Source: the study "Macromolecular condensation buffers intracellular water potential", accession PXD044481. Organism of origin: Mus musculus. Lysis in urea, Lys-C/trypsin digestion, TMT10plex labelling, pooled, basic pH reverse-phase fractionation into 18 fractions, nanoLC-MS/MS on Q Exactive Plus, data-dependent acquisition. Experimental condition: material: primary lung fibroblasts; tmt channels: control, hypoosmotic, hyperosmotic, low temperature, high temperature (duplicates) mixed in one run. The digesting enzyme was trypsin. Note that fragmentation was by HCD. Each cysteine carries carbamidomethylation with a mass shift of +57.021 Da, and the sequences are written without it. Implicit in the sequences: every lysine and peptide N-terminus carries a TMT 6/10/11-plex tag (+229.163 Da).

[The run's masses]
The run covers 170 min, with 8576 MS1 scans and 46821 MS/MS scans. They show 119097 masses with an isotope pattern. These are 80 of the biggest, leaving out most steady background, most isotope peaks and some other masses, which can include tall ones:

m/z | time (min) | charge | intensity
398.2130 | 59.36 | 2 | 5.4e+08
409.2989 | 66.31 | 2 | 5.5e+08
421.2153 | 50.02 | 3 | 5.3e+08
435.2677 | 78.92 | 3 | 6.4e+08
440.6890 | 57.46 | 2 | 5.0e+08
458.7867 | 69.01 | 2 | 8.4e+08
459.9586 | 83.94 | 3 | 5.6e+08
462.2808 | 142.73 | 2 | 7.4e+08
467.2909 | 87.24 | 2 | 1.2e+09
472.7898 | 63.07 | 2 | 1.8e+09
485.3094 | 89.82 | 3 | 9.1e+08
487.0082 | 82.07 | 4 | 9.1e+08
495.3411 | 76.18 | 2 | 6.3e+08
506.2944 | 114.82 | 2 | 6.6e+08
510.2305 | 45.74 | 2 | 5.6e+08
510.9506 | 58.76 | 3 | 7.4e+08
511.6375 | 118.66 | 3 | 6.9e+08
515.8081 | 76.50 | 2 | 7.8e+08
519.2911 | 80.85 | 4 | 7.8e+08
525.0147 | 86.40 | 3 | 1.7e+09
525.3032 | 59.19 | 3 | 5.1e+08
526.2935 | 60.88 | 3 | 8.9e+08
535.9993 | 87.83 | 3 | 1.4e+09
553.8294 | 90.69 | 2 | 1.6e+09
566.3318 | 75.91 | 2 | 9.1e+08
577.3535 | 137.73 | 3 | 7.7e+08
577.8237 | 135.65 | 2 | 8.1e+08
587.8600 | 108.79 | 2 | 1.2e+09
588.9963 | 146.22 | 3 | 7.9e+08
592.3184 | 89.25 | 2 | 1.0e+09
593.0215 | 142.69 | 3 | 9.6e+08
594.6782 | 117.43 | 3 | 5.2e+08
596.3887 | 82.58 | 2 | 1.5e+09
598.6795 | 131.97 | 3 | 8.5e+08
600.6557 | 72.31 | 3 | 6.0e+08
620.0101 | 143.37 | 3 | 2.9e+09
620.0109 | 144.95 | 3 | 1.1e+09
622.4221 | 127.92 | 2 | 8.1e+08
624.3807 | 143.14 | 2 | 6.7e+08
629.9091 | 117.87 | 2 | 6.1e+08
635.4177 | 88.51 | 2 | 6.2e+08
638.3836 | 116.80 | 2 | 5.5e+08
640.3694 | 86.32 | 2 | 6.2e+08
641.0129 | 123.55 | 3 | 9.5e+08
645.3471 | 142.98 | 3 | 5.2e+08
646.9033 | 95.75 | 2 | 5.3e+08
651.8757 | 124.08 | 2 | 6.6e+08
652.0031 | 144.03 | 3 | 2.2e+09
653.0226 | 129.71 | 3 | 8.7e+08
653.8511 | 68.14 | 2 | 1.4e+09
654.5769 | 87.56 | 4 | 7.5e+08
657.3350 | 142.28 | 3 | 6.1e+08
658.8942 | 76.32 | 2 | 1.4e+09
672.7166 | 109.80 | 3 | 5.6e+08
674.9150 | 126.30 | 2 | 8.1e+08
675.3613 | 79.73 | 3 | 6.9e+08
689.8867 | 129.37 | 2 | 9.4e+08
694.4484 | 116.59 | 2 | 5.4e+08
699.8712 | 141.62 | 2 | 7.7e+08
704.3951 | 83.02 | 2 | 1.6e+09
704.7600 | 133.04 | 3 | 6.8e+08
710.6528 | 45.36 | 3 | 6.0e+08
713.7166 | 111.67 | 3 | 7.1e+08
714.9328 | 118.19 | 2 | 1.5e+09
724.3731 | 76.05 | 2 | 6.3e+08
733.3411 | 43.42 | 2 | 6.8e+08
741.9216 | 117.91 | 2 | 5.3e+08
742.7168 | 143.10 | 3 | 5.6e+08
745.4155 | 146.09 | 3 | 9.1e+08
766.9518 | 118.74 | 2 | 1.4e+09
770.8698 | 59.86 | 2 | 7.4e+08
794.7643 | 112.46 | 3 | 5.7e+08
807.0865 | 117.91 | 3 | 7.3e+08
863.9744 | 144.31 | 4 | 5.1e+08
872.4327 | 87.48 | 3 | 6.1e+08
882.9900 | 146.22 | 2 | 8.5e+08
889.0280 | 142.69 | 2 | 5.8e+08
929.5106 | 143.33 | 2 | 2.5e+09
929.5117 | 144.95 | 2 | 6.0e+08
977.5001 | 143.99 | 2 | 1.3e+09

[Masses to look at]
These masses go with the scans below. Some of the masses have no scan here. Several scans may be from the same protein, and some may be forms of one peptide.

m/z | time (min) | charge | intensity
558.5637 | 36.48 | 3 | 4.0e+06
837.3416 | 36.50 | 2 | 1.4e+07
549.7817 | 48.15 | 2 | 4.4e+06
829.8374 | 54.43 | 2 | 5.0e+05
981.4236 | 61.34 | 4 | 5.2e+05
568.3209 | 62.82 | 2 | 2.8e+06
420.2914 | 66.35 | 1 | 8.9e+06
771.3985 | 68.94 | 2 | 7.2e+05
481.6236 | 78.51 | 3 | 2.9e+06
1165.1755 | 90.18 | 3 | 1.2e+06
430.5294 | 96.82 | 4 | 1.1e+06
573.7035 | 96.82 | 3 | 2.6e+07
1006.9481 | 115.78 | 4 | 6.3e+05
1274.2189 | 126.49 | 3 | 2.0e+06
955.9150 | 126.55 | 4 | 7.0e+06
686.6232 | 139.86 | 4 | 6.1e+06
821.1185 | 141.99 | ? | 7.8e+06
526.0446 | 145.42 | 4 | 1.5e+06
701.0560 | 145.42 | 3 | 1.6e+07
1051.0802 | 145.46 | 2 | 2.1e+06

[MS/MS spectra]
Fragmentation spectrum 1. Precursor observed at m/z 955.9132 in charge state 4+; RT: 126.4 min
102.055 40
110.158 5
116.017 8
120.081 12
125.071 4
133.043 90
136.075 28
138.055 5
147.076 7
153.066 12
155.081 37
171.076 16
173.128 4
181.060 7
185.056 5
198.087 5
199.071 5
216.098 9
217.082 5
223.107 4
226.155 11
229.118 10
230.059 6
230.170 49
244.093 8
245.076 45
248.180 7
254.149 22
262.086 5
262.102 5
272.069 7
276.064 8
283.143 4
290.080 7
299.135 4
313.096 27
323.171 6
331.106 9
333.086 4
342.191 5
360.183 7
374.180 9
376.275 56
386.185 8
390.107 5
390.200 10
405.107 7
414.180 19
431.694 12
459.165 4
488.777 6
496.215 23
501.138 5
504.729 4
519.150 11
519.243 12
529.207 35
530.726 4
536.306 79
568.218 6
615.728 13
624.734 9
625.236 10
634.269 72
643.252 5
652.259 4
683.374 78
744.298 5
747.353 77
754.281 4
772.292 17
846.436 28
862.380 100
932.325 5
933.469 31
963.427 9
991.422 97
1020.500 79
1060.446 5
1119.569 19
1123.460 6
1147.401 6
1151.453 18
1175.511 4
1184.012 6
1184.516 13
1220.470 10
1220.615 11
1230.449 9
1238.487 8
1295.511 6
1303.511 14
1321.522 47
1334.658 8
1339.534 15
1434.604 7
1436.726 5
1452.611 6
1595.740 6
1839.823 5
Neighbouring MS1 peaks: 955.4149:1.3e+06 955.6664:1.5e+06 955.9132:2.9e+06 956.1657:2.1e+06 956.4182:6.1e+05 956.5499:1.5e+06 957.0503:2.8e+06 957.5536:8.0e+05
Interpreted peaks:
mz,ion
376.275,y1
536.306,y2
683.374,y3
342.191,y3++
846.436,y4
933.469,y5
1020.500,y6
1119.569,y7
1220.615,y8
1334.658,y9
1595.740,y11
1184.012,y19++
390.200,b1
519.243,b2
634.269,b3
747.353,b4
862.380,b5
991.422,b6
1151.453,b7
1238.487,b8
1339.534,b9
1452.611,b10
1175.511,y19-NH3++
1220.470,b8-H2O
1321.522,b9-H2O
1434.604,b10-H2O
963.427,a6
1123.460,a7
155.081,PG internal
198.087,TN-H2O internal
216.098,TN internal
217.082,ED-CO internal
229.118,DI internal
244.093,GGE internal
245.076,ED internal
254.149,PGV internal
262.086,CT internal
272.069,EC-H2O internal
276.064,CD internal
290.080,EC internal
333.086,CDG internal
390.107,CDGG internal
405.107,DEC internal
414.180,PGVC internal
529.207,PGVCD internal
102.055,E immonium
120.081,F immonium
133.043,C(cam) immonium
136.075,Y immonium
230.170,tag ion
1184.516,y19++ 13C
Potential peptides: {"CEDIDECSTIPGVCDGGECTNTVSSYFCK selected as M+2": "98%"}

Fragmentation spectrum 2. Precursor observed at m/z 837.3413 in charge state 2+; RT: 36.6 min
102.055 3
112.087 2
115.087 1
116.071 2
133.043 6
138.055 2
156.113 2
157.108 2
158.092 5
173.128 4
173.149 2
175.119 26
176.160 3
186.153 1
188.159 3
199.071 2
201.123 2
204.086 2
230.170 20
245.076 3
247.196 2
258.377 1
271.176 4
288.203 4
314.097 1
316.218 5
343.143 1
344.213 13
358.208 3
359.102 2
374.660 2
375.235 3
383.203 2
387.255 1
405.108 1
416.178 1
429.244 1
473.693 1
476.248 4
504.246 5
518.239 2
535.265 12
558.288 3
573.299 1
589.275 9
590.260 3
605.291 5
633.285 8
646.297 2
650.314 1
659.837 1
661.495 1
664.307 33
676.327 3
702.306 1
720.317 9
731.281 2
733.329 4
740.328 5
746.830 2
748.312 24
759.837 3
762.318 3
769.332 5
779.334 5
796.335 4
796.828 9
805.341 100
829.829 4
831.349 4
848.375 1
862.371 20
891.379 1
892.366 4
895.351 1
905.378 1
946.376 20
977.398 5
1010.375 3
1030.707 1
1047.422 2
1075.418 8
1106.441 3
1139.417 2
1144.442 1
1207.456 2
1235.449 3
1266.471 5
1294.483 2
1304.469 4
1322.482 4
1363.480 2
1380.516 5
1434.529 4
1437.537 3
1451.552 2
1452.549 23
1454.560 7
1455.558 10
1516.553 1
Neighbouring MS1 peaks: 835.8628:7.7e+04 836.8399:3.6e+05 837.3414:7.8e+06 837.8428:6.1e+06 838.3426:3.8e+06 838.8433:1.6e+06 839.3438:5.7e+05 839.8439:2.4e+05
Interpreted peaks:
mz,ion
175.119,y1
288.203,y2
375.235,y3
535.265,y4
664.307,y5
779.334,y6
344.213,b1
504.246,b2
633.285,b3
748.312,b4
895.351,b5
1010.375,b6
1139.417,b7
157.108,y1-H2O
158.092,y1-NH3
271.176,y2-NH3
358.208,y3-NH3
518.239,y4-NH3
646.297,y5-H2O
862.371,y7-CH4SO
977.398,y8-CH4SO
1106.441,y9-CH4SO
1266.471,y10-CH4SO
731.281,b4-NH3
831.349,b5-CH4SO
946.376,b6-CH4SO
1075.418,b7-CH4SO
1235.449,b8-CH4SO
1322.482,b9-CH4SO
316.218,a1
476.248,a2
605.291,a3
720.317,a4
805.341,prec-CH4SO++
405.108,CED internal
102.055,E immonium
112.087,R-NH3 immonium
133.043,C(cam) immonium
230.170,tag ion
Potential peptides: {"NCEDM[+15.9949]DECSIR": "99%"}

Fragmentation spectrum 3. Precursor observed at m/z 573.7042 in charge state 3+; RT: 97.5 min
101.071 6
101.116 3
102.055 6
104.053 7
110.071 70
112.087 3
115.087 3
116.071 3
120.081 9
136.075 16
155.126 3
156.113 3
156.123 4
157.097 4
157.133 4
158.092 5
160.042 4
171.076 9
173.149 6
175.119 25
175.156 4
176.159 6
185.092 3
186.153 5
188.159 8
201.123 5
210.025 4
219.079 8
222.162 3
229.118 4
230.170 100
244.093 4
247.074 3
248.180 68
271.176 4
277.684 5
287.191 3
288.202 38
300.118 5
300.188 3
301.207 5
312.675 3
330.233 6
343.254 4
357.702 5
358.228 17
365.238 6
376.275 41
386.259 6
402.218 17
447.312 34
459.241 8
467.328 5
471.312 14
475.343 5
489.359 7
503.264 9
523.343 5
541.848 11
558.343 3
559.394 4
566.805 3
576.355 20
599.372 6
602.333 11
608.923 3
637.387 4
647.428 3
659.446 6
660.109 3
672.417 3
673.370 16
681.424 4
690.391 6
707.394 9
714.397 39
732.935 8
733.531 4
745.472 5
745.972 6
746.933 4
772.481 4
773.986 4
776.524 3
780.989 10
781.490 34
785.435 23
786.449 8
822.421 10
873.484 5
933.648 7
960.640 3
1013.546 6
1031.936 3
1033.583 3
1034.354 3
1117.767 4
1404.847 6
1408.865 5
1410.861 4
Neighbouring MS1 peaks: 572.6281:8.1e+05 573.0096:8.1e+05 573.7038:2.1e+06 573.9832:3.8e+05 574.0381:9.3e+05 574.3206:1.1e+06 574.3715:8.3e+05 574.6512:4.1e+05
Interpreted peaks:
mz,ion
376.275,y1
733.531,y2
933.648,y4
467.328,y4++
1117.767,y6
608.923,y7++
659.446,y8++
287.191,b1
402.218,b2
503.264,b3
602.333,b4
673.370,b5
786.449,b6
873.484,b7
672.417,b9++
230.170,tag ion
Potential peptides: {"GDTVALSLKK": "90%"}

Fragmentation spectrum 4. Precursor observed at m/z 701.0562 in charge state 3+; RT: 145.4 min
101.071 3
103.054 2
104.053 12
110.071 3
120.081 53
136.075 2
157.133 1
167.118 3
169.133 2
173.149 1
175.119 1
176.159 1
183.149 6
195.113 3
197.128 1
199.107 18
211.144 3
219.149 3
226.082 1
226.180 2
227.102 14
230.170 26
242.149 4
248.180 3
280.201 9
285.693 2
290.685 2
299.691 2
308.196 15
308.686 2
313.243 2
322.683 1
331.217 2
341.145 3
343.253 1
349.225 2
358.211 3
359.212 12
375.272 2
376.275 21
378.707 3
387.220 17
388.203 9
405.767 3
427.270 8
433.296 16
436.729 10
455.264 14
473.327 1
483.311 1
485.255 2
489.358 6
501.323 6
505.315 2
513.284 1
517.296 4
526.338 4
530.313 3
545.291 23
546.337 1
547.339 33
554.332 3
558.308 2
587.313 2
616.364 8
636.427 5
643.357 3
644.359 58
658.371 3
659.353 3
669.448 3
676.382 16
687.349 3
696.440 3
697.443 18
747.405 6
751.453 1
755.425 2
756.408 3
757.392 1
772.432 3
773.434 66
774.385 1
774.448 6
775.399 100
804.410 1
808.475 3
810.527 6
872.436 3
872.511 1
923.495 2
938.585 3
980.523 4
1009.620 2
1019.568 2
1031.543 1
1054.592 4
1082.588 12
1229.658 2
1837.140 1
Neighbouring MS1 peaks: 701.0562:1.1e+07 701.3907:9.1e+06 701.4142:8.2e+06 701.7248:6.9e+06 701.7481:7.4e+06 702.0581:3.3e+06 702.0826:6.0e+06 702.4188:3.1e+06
Interpreted peaks:
mz,ion
376.275,y1
433.296,y2
547.339,y3
676.382,y4
773.434,y5
387.220,y5++
1019.568,y7
359.212,b1
545.291,b2
644.359,b3
775.399,b4
1082.588,b7
1229.658,b8
530.313,y3-NH3
658.371,y4-H2O
659.353,y4-NH3
755.425,y5-H2O
756.408,y5-NH3
378.707,y5-NH3++
757.392,b4-H2O
331.217,a1
517.296,a2
616.364,a3
747.405,a4
1054.592,a7
167.118,PP-CO internal
169.133,VP-CO internal
183.149,PI-CO internal
195.113,PP internal
197.128,VP internal
199.107,PE-CO internal
211.144,PI internal
227.102,PE internal
308.196,PPI internal
341.145,PEN internal
358.211,PIF internal
455.264,PPIF internal
554.332,PPIFV internal
104.053,M immonium
120.081,F immonium
230.170,tag ion
Potential peptides: {"EWVMPPIFVPENGK": "99%"}
Probable second peptide in the scan: LGTPVLQALGDGDFIK [z=3] - y2 489.358, b3 501.323, y3 636.427, b5 697.443, y4 751.453, y5 808.475, b6 810.527, b7 938.585, y7 980.523, b8 1009.620

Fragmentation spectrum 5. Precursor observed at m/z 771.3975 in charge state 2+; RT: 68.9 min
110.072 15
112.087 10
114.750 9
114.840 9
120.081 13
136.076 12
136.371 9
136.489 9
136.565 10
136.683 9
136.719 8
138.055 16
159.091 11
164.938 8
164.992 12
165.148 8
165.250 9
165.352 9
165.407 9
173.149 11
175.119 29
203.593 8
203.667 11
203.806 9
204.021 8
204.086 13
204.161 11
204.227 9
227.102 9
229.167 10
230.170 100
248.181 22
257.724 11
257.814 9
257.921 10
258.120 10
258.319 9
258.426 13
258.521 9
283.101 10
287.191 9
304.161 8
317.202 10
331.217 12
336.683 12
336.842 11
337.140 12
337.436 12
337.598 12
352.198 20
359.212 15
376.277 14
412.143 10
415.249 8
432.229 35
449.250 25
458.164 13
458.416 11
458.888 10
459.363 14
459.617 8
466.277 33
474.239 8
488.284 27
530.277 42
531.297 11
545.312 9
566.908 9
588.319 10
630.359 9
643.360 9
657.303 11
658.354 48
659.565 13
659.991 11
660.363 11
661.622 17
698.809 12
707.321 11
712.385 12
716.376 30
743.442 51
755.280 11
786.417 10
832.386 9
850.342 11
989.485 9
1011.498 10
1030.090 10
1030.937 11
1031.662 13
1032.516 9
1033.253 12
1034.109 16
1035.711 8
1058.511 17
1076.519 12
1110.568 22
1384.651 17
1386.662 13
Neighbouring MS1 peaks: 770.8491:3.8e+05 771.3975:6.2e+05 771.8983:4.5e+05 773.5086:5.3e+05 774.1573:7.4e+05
Interpreted peaks:
mz,ion
175.119,y1
466.277,y4
1011.498,y9
1110.568,y10
317.202,b1
432.229,b2
531.297,b3
588.319,b4
716.376,b5
989.485,b7
1076.519,b8
352.198,y3-NH3
449.250,y4-NH3
1058.511,b8-H2O
112.087,R-NH3 immonium
159.091,W immonium
230.170,tag ion
Potential peptides: {"SDVGQWSSPPPR": "99%"}

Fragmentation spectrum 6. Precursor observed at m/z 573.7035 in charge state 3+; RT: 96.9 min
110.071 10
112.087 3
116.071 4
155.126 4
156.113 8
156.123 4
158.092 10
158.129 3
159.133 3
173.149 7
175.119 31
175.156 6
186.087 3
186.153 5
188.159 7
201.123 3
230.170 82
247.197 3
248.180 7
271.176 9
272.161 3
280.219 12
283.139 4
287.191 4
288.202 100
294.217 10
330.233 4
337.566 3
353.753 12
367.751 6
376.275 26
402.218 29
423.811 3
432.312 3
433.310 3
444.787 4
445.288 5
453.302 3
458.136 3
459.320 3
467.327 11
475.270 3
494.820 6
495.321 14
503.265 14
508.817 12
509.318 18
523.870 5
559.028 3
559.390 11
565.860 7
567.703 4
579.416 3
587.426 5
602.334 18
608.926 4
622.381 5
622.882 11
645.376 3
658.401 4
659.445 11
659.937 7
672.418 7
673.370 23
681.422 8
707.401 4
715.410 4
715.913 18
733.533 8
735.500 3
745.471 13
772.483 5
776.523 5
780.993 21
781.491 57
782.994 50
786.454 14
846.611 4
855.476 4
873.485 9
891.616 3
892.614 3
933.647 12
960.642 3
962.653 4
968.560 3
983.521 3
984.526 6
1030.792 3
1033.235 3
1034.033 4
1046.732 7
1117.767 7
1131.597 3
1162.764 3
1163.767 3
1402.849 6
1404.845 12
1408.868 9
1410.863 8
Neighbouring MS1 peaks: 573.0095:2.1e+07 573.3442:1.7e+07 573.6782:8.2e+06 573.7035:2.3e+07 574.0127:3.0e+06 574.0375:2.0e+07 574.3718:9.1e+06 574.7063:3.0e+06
The same precursor as scan 3. Shared peaks include that scan's b9++, y1, y2, y4, y4++, y6, y7++ and y8++.
Interpreted peaks:
mz,ion
376.275,y1
733.533,y2
846.611,y3
423.811,y3++
933.647,y4
467.327,y4++
1046.732,y5
523.870,y5++
1117.767,y6
559.390,y6++
608.926,y7++
659.445,y8++
287.191,b1
402.218,b2
503.265,b3
602.334,b4
673.370,b5
786.454,b6
873.485,b7
672.418,b9++
855.476,b7-H2O
968.560,b8-H2O
475.270,a3
645.376,a5
567.703,prec-H2O+++
272.161,TVA internal
230.170,tag ion
Potential peptides: {"GDTVALSLKK": "99%"}

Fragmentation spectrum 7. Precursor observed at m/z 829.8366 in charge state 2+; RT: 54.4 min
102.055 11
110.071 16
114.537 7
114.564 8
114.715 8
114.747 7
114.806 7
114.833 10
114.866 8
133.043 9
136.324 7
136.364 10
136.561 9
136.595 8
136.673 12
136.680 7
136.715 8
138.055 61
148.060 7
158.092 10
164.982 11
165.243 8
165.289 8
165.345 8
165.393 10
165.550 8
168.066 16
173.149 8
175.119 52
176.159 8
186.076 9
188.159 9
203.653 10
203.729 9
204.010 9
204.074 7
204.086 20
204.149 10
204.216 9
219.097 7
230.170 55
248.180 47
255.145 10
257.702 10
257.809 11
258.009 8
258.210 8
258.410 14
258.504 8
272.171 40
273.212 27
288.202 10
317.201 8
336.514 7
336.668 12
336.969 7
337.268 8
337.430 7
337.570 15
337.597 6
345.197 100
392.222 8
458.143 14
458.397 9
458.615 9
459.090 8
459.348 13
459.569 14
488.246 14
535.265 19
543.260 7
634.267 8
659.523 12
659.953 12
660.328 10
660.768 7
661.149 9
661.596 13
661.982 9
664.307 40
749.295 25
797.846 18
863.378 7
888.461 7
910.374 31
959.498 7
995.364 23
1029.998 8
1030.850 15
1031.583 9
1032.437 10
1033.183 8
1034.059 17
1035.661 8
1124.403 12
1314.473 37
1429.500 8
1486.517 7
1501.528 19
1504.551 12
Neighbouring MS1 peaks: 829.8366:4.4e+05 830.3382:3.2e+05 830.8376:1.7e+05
Compared with scan 2, this peptide measures about 15.01 Da lighter. Recurring here: scan 2's y1, y2, y4 and y5. Shifted by that mass: scan 2's b6 to 995.364, b7 to 1124.403.
Interpreted peaks:
mz,ion
175.119,y1
288.202,y2
535.265,y4
664.307,y5
910.374,y7
1314.473,y10
345.197,b1
634.267,b3
749.295,b4
995.364,b6
1124.403,b7
158.092,y1-NH3
317.201,a1
102.055,E immonium
133.043,C(cam) immonium
230.170,tag ion
Potential peptides: {"N[+0.9840]CEDMDECSIR": "99%"}

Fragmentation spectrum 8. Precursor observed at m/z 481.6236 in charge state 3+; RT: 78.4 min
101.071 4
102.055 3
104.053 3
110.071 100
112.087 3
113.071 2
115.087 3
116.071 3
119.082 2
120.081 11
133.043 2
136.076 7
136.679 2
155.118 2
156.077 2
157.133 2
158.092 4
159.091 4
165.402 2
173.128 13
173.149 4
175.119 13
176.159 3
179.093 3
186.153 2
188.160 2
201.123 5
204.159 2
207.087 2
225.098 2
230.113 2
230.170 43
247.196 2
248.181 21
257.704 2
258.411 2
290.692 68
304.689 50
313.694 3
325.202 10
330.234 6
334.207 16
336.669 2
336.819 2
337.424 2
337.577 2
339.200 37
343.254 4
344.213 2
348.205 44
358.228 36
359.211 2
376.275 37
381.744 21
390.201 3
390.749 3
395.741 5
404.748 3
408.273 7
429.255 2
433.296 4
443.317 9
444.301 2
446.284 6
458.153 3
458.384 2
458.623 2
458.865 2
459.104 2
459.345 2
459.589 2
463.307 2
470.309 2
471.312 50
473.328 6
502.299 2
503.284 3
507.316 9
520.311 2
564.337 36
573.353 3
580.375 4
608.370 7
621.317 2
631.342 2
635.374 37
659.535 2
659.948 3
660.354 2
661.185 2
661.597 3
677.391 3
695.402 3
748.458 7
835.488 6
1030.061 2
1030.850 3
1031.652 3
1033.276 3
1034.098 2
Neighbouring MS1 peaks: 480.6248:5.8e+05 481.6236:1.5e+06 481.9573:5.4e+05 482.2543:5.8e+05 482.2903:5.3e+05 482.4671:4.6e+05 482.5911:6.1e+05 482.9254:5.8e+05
Interpreted peaks:
mz,ion
376.275,y1
507.316,y2
564.337,y3
635.374,y4
748.458,y5
835.488,y6
358.228,b1
471.312,b2
608.370,b3
304.689,b3++
695.402,b4
348.205,b4++
404.748,b5++
677.391,b4-H2O
339.200,b4-H2O++
395.741,b5-H2O++
330.234,a1
443.317,a2
580.375,a3
173.128,SL-CO internal
201.123,SL internal
207.087,HS-H2O internal
225.098,HS internal
101.071,Q immonium
104.053,M immonium
110.071,H immonium
230.170,tag ion
Potential peptides: {"QLHSLAGMK": "99%"}

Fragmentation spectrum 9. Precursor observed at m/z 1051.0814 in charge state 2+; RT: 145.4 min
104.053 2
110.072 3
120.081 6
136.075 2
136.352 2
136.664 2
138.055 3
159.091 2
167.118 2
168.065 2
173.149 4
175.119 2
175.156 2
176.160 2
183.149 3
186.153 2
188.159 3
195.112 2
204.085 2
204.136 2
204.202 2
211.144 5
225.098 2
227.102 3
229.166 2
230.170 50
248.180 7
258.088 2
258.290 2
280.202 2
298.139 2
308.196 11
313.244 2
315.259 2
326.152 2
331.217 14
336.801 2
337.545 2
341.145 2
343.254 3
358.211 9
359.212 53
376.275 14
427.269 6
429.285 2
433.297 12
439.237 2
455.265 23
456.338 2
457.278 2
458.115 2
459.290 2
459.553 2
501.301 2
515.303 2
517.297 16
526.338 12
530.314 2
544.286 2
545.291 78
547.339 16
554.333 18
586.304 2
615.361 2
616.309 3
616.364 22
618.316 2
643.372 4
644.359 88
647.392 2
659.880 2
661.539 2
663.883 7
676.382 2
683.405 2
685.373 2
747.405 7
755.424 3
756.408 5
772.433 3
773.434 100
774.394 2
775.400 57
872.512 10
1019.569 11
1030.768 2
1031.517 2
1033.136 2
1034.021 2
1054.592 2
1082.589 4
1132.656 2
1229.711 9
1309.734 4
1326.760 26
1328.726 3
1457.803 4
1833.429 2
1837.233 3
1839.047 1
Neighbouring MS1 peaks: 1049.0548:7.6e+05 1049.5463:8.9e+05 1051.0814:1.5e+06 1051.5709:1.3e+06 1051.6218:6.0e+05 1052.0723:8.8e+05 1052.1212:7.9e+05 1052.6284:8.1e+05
Same neutral mass as scan 4, at another charge and at about the same time. Recurring here: that scan's b4, b7, y1, y2, y3, y4, y5 and y7.
Interpreted peaks:
mz,ion
376.275,y1
433.297,y2
547.339,y3
676.382,y4
773.434,y5
1019.569,y7
1132.656,y8
1229.711,y9
615.361,y9++
1326.760,y10
663.883,y10++
1457.803,y11
359.212,b1
545.291,b2
644.359,b3
775.400,b4
1082.589,b7
1328.726,b9
530.314,y3-NH3
755.424,y5-H2O
756.408,y5-NH3
1309.734,y10-NH3
331.217,a1
517.297,a2
616.364,a3
747.405,a4
1054.592,a7
167.118,PP-CO internal
183.149,PI-CO internal
195.112,PP internal
211.144,PI internal
227.102,PE internal
308.196,PPI internal
326.152,MPP internal
341.145,PEN internal
358.211,PIF internal
439.237,MPPI internal
455.265,PPIF internal
457.278,PIFV internal
554.333,PPIFV internal
104.053,M immonium
120.081,F immonium
159.091,W immonium
230.170,tag ion
Potential peptides: {"EWVMPPIFVPENGK": "99%"}

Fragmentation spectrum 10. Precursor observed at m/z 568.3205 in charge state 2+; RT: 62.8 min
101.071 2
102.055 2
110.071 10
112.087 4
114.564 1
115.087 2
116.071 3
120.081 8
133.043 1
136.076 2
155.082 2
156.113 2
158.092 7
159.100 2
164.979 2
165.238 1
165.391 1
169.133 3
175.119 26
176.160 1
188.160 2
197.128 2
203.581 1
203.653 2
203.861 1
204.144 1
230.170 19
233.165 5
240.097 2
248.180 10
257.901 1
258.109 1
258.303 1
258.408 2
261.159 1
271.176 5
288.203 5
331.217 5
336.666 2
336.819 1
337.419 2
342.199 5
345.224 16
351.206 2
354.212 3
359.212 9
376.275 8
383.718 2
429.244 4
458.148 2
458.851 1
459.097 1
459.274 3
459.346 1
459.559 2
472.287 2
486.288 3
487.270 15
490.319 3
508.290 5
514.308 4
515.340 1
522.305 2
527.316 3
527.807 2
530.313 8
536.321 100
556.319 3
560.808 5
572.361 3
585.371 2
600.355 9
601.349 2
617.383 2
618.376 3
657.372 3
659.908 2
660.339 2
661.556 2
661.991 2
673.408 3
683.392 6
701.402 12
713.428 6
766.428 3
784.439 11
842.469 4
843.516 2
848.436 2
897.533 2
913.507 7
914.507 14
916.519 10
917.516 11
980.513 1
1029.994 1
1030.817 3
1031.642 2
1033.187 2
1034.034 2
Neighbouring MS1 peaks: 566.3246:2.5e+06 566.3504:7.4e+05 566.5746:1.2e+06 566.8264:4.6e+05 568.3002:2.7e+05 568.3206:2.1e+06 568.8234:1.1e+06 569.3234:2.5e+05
Interpreted peaks:
mz,ion
175.119,y1
288.203,y2
359.212,b1
487.270,b2
600.355,b3
701.402,b4
848.436,b5
158.092,y1-NH3
271.176,y2-NH3
472.287,y4-CH4SO
585.371,y5-CH4SO
713.428,y6-CH4SO
683.392,b4-H2O
784.439,b5-CH4SO
331.217,a1
459.274,a2
572.361,a3
673.408,a4
536.321,prec-CH4SO++
101.071,Q immonium
102.055,E immonium
112.087,R-NH3 immonium
230.170,tag ion
Potential peptides: {"EQLTM[+15.9949]IR": "98%"}

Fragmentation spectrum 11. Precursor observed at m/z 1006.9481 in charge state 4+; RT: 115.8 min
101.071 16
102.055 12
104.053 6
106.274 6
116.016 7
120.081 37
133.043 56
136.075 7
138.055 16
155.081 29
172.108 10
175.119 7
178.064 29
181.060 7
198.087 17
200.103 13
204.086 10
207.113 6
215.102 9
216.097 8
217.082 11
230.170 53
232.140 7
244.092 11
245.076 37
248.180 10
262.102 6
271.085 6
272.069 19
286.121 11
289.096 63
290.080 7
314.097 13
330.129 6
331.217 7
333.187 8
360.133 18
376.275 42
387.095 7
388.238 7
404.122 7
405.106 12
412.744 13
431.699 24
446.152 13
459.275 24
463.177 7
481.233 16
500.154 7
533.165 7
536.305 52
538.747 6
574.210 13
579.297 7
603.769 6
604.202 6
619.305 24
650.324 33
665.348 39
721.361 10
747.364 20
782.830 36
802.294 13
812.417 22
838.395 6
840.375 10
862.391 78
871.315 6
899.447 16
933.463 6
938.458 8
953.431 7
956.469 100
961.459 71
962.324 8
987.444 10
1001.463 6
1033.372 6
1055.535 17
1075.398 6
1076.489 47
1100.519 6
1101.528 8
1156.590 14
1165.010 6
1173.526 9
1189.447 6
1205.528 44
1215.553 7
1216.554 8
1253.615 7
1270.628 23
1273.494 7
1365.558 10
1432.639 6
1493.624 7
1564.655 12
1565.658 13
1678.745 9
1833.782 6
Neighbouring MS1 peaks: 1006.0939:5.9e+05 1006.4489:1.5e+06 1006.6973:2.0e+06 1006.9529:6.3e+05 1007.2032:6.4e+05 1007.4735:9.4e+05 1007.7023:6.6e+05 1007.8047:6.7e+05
Interpreted peaks:
mz,ion
376.275,y1
536.305,y2
665.348,y3
812.417,y4
899.447,y5
956.469,y6
1055.535,y7
1156.590,y8
1270.628,y9
331.217,b1
388.238,b2
459.275,b3
619.305,b4
747.364,b5
862.391,b6
961.459,b7
1076.489,b8
1205.528,b9
1365.558,b10
1493.624,b11
1564.655,b12
938.458,y6-H2O
933.463,a7
155.081,PG internal
172.108,QA-CO internal
198.087,NT-H2O internal
200.103,QA internal
215.102,DV internal
216.097,NT internal
217.082,DE-CO internal
244.092,QD internal
245.076,DE internal
272.069,EC-H2O internal
286.121,PGM internal
289.096,CQ internal
290.080,EC internal
330.129,DVD internal
360.133,ACQ internal
387.095,DEC-H2O internal
404.122,CQD internal
405.106,DEC internal
446.152,PGMC internal
533.165,DECQ internal
574.210,PGMCQ internal
101.071,Q immonium
102.055,E immonium
104.053,M immonium
120.081,F immonium
133.043,C(cam) immonium
230.170,tag ion
1565.658,b12 13C
Potential peptides: {"TGACQDVDECQAIPGMCQGGNCINTVGSFECK selected as M+3": "90%", "TGACQDVDECQAIPGMCQGGN[+0.9840]CINTVGSFECK selected as M+2": "5%"}
Either deamidation, or the instrument picked a heavier isotope.

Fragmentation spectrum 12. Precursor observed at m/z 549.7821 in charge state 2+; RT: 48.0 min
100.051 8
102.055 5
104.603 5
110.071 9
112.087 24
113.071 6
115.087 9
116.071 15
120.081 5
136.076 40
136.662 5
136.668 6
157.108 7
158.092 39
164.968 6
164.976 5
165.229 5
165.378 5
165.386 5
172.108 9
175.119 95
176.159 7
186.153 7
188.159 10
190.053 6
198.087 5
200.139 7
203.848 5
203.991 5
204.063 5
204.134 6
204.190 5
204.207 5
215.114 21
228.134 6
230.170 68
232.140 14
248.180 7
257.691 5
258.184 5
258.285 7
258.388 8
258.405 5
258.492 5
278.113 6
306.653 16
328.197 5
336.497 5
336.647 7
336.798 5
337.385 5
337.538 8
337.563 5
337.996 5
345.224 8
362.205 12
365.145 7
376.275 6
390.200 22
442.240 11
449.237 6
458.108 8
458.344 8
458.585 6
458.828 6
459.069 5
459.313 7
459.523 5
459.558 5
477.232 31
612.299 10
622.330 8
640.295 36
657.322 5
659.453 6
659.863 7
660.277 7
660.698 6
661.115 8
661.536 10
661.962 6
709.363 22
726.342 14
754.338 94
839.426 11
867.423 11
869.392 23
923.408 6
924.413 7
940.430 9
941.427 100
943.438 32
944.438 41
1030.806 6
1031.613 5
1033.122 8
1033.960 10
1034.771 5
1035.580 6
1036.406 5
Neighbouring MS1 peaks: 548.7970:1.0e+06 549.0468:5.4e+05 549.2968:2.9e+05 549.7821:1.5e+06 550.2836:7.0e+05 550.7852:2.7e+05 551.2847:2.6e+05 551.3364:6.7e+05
Interpreted peaks:
mz,ion
175.119,y1
232.140,y2
345.224,y3
622.330,y5
709.363,y6
390.200,b1
477.232,b2
640.295,b3
754.338,b4
867.423,b5
157.108,y1-H2O
158.092,y1-NH3
215.114,y2-NH3
328.197,y3-NH3
442.240,y4-NH3
362.205,a1
449.237,a2
612.299,a3
726.342,a4
839.426,a5
365.145,SYN internal
112.087,R-NH3 immonium
136.076,Y immonium
230.170,tag ion
Potential peptides: {"CSYNIGR": "98%"}

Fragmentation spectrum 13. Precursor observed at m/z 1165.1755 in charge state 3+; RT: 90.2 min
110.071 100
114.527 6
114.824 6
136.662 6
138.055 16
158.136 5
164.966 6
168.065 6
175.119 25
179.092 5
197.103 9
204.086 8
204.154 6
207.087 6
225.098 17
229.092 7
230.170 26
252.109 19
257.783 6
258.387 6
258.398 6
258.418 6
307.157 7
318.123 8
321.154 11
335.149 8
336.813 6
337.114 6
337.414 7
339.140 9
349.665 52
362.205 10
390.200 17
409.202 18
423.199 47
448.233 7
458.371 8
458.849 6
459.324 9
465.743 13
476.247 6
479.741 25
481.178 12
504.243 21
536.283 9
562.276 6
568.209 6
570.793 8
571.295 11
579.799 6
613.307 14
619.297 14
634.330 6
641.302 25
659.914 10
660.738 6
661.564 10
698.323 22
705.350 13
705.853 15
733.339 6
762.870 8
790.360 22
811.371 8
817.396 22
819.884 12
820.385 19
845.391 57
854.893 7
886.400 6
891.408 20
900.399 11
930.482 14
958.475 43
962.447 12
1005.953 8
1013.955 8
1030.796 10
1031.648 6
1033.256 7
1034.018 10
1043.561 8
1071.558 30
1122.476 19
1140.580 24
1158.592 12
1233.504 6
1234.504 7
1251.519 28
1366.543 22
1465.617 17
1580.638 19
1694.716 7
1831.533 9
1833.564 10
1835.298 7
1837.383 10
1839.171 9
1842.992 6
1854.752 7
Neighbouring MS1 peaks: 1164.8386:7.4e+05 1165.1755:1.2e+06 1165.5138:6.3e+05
Interpreted peaks:
mz,ion
175.119,y1
335.149,y2
448.233,y3
562.276,y4
619.297,y5
733.339,y6
790.360,y7
891.408,y8
962.447,y9
1122.476,y10
1251.519,y11
1366.543,y12
1465.617,y13
1580.638,y14
390.200,b1
504.243,b2
641.302,b3
321.154,b3++
698.323,b4
349.665,b4++
845.391,b5
423.199,b5++
958.475,b6
479.741,b6++
1071.558,b7
536.283,b7++
1158.592,b8
579.799,b8++
705.350,b10++
819.884,b12++
1013.955,b15++
318.123,y2-NH3
1233.504,y11-H2O
1140.580,b8-H2O
570.793,b8-H2O++
811.371,b12-NH3++
362.205,a1
476.247,a2
613.307,a3
817.396,a5
930.482,a6
1043.561,a7
197.103,SH-CO internal
207.087,SH-H2O internal
225.098,SH internal
229.092,NN internal
252.109,NH internal
339.140,SHN internal
481.178,HNND internal
110.071,H immonium
230.170,tag ion
571.295,b8-H2O++ 13C
705.853,b10++ 13C
820.385,b12++ 13C
1234.504,y11-H2O 13C
Potential peptides: {"CNHGFILSHNNDCIDVDECATGNGNLCR selected as M+2": "90%", "CNHGFILSHNN[+0.9840]DCIDVDECATGNGNLCR selected as M+1": "5%"}
Either deamidation, or the instrument picked a heavier isotope.

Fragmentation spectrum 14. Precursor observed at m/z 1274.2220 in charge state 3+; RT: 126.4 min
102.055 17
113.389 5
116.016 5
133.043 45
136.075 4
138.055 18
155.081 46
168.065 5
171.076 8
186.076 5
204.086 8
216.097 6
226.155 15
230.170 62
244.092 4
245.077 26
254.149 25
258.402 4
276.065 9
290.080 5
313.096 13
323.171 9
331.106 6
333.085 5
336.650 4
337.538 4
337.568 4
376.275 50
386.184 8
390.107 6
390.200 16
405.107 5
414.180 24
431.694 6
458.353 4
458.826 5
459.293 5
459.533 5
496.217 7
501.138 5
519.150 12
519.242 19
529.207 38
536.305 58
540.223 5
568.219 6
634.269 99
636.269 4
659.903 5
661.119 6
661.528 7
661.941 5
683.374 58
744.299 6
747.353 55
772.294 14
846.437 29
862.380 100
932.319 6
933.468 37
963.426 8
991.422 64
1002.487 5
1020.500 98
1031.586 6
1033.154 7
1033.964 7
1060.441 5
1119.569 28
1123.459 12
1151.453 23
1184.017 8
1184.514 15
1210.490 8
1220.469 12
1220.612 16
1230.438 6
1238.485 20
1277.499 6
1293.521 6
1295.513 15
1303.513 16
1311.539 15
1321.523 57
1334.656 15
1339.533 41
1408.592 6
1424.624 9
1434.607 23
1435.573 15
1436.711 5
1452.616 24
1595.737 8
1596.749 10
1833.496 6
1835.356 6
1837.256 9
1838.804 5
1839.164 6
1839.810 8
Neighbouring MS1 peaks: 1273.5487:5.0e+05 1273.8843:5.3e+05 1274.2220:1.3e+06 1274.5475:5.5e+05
Interpreted peaks:
mz,ion
376.275,y1
536.305,y2
683.374,y3
846.437,y4
933.468,y5
1020.500,y6
1119.569,y7
1220.612,y8
1334.656,y9
1595.737,y11
1184.017,y19++
390.200,b1
519.242,b2
634.269,b3
747.353,b4
862.380,b5
991.422,b6
1151.453,b7
1238.485,b8
1339.533,b9
1452.616,b10
1002.487,y6-H2O
1220.469,b8-H2O
1321.523,b9-H2O
1434.607,b10-H2O
963.426,a6
1123.459,a7
1210.490,a8
1311.539,a9
1424.624,a10
155.081,PG internal
216.097,TN internal
244.092,GGE internal
245.077,ED internal
254.149,PGV internal
276.065,CD internal
290.080,EC internal
333.085,CDG internal
390.107,CDGG internal
405.107,DEC internal
414.180,PGVC internal
529.207,PGVCD internal
102.055,E immonium
133.043,C(cam) immonium
136.075,Y immonium
230.170,tag ion
1184.514,y19++ 13C
1596.749,y11 13C
Potential peptides: {"CEDIDECSTIPGVCDGGECTNTVSSYFCK selected as M+2": "99%"}

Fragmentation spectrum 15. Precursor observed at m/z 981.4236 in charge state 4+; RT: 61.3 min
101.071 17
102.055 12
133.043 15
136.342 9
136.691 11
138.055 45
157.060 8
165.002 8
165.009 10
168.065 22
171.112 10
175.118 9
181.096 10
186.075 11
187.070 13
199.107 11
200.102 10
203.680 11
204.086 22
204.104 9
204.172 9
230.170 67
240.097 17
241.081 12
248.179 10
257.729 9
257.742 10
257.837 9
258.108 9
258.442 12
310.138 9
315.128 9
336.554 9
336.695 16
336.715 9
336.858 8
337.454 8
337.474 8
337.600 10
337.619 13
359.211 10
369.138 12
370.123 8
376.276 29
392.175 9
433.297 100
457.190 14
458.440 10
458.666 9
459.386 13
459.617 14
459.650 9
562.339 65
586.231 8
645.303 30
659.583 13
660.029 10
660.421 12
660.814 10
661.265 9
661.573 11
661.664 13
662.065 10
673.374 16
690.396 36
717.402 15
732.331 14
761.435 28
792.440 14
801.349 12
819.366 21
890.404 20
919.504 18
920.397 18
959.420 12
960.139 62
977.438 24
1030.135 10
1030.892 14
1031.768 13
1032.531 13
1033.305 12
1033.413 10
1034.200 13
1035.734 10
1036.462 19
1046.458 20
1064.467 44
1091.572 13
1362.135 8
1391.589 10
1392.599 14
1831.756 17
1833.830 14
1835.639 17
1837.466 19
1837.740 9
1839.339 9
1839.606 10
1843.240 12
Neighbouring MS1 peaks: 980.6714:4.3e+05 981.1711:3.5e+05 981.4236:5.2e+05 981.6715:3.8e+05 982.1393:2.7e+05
Interpreted peaks:
mz,ion
376.276,y1
433.297,y2
562.339,y3
690.396,y4
761.435,y5
919.504,y7
359.211,b1
645.303,b5
732.331,b6
819.366,b7
890.404,b8
977.438,b9
1064.467,b10
673.374,y4-NH3
336.695,y4-H2O++
801.349,b7-H2O
959.420,b9-H2O
1046.458,b10-H2O
315.128,EQG internal
457.190,PTEE internal
586.231,PTEEE internal
101.071,Q immonium
102.055,E immonium
133.043,C(cam) immonium
230.170,tag ion
Potential peptides: {"EGGGDSSASSPTEEEQEQGEMSACSDEGTAQEGK selected as M+3": "80%"}

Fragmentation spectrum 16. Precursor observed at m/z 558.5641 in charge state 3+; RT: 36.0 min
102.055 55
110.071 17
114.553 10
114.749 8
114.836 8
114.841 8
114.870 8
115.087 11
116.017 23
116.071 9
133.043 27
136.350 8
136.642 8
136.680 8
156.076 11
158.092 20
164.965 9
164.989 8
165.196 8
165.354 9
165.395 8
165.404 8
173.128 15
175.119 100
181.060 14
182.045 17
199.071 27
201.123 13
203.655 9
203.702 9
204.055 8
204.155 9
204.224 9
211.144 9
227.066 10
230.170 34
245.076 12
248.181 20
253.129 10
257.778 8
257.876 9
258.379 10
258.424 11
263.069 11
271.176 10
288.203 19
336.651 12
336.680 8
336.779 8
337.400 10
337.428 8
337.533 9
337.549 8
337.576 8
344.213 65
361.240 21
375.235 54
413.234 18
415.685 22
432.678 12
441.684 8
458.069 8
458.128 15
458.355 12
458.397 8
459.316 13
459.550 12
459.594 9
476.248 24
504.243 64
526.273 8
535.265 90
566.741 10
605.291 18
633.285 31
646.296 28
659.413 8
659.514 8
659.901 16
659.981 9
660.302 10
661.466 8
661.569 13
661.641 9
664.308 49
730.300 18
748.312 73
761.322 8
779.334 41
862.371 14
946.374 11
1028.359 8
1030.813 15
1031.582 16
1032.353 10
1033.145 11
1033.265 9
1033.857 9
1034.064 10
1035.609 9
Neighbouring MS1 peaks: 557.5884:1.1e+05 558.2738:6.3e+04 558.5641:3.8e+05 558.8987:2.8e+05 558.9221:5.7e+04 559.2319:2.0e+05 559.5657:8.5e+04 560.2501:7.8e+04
Same neutral mass as scan 2, in a different charge state. Shared peaks include scan 2's b3, b4, y1, y2, y3, y4, y5 and y6.
Interpreted peaks:
mz,ion
175.119,y1
288.203,y2
375.235,y3
535.265,y4
664.308,y5
779.334,y6
344.213,b1
504.243,b2
633.285,b3
748.312,b4
158.092,y1-NH3
271.176,y2-NH3
646.296,y5-H2O
761.322,y6-H2O
862.371,y7-CH4SO
730.300,b4-H2O
946.374,b6-CH4SO
476.248,a2
605.291,a3
173.128,SI-CO internal
201.123,SI internal
227.066,ED-H2O internal
245.076,ED internal
263.069,DM[+15.9949] internal
102.055,E immonium
133.043,C(cam) immonium
230.170,tag ion
Potential peptides: {"NCEDM[+15.9949]DECSIR": "99%"}

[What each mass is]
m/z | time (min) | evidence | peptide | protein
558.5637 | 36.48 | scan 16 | NCEDM[+15.9949]DECSIR | Fbn1
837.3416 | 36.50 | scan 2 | NCEDM[+15.9949]DECSIR | Fbn1
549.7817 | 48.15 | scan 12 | CSYNIGR | Fbn1
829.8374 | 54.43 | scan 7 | N[+0.9840]CEDMDECSIR | Fbn1
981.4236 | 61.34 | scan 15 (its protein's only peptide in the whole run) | EGGGDSSASSPTEEEQEQGEMSACSDEGTAQEGK selected as M+3 (uncertain) | Marcksl1, if the peptide is right (rests on one peptide)
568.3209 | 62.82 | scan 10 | EQLTM[+15.9949]IR | Cdh3
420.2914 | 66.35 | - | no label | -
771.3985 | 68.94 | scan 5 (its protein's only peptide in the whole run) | SDVGQWSSPPPR | Cd55 (rests on one peptide)
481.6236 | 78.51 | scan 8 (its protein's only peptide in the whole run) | QLHSLAGMK | Znf512 (rests on one peptide)
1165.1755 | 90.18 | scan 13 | CNHGFILSHNNDCIDVDECATGNGNLCR selected as M+2 | Fbn1
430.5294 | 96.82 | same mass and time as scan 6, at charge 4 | GDTVALSLKK | Cdh3
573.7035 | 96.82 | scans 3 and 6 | GDTVALSLKK | Cdh3
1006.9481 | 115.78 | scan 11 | TGACQDVDECQAIPGMCQGGNCINTVGSFECK selected as M+3 | Fbn1
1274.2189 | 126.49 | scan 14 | CEDIDECSTIPGVCDGGECTNTVSSYFCK selected as M+2 | Fbn1
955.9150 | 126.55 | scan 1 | CEDIDECSTIPGVCDGGECTNTVSSYFCK selected as M+2 | Fbn1
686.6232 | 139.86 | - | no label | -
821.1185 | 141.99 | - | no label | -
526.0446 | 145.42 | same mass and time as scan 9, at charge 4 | EWVMPPIFVPENGK | Cdh3
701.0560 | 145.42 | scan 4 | EWVMPPIFVPENGK | Cdh3
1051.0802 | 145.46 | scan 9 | EWVMPPIFVPENGK | Cdh3

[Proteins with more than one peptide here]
- Scans 1, 2, 7, 11, 12, 13, 14 and 16: 5 peptides of Fibrillin-1 (Fbn1, Q61554). These scans cover residues 241-272, 286-314, 571-581, 1723-1729 and 1918-1945 of its 2873 residues.
- Scans 3, 4, 6, 9 and 10: 3 peptides of Cadherin-3 (Cdh3, P10287). These scans cover residues 100-113, 591-600 and 620-626 of its 822 residues.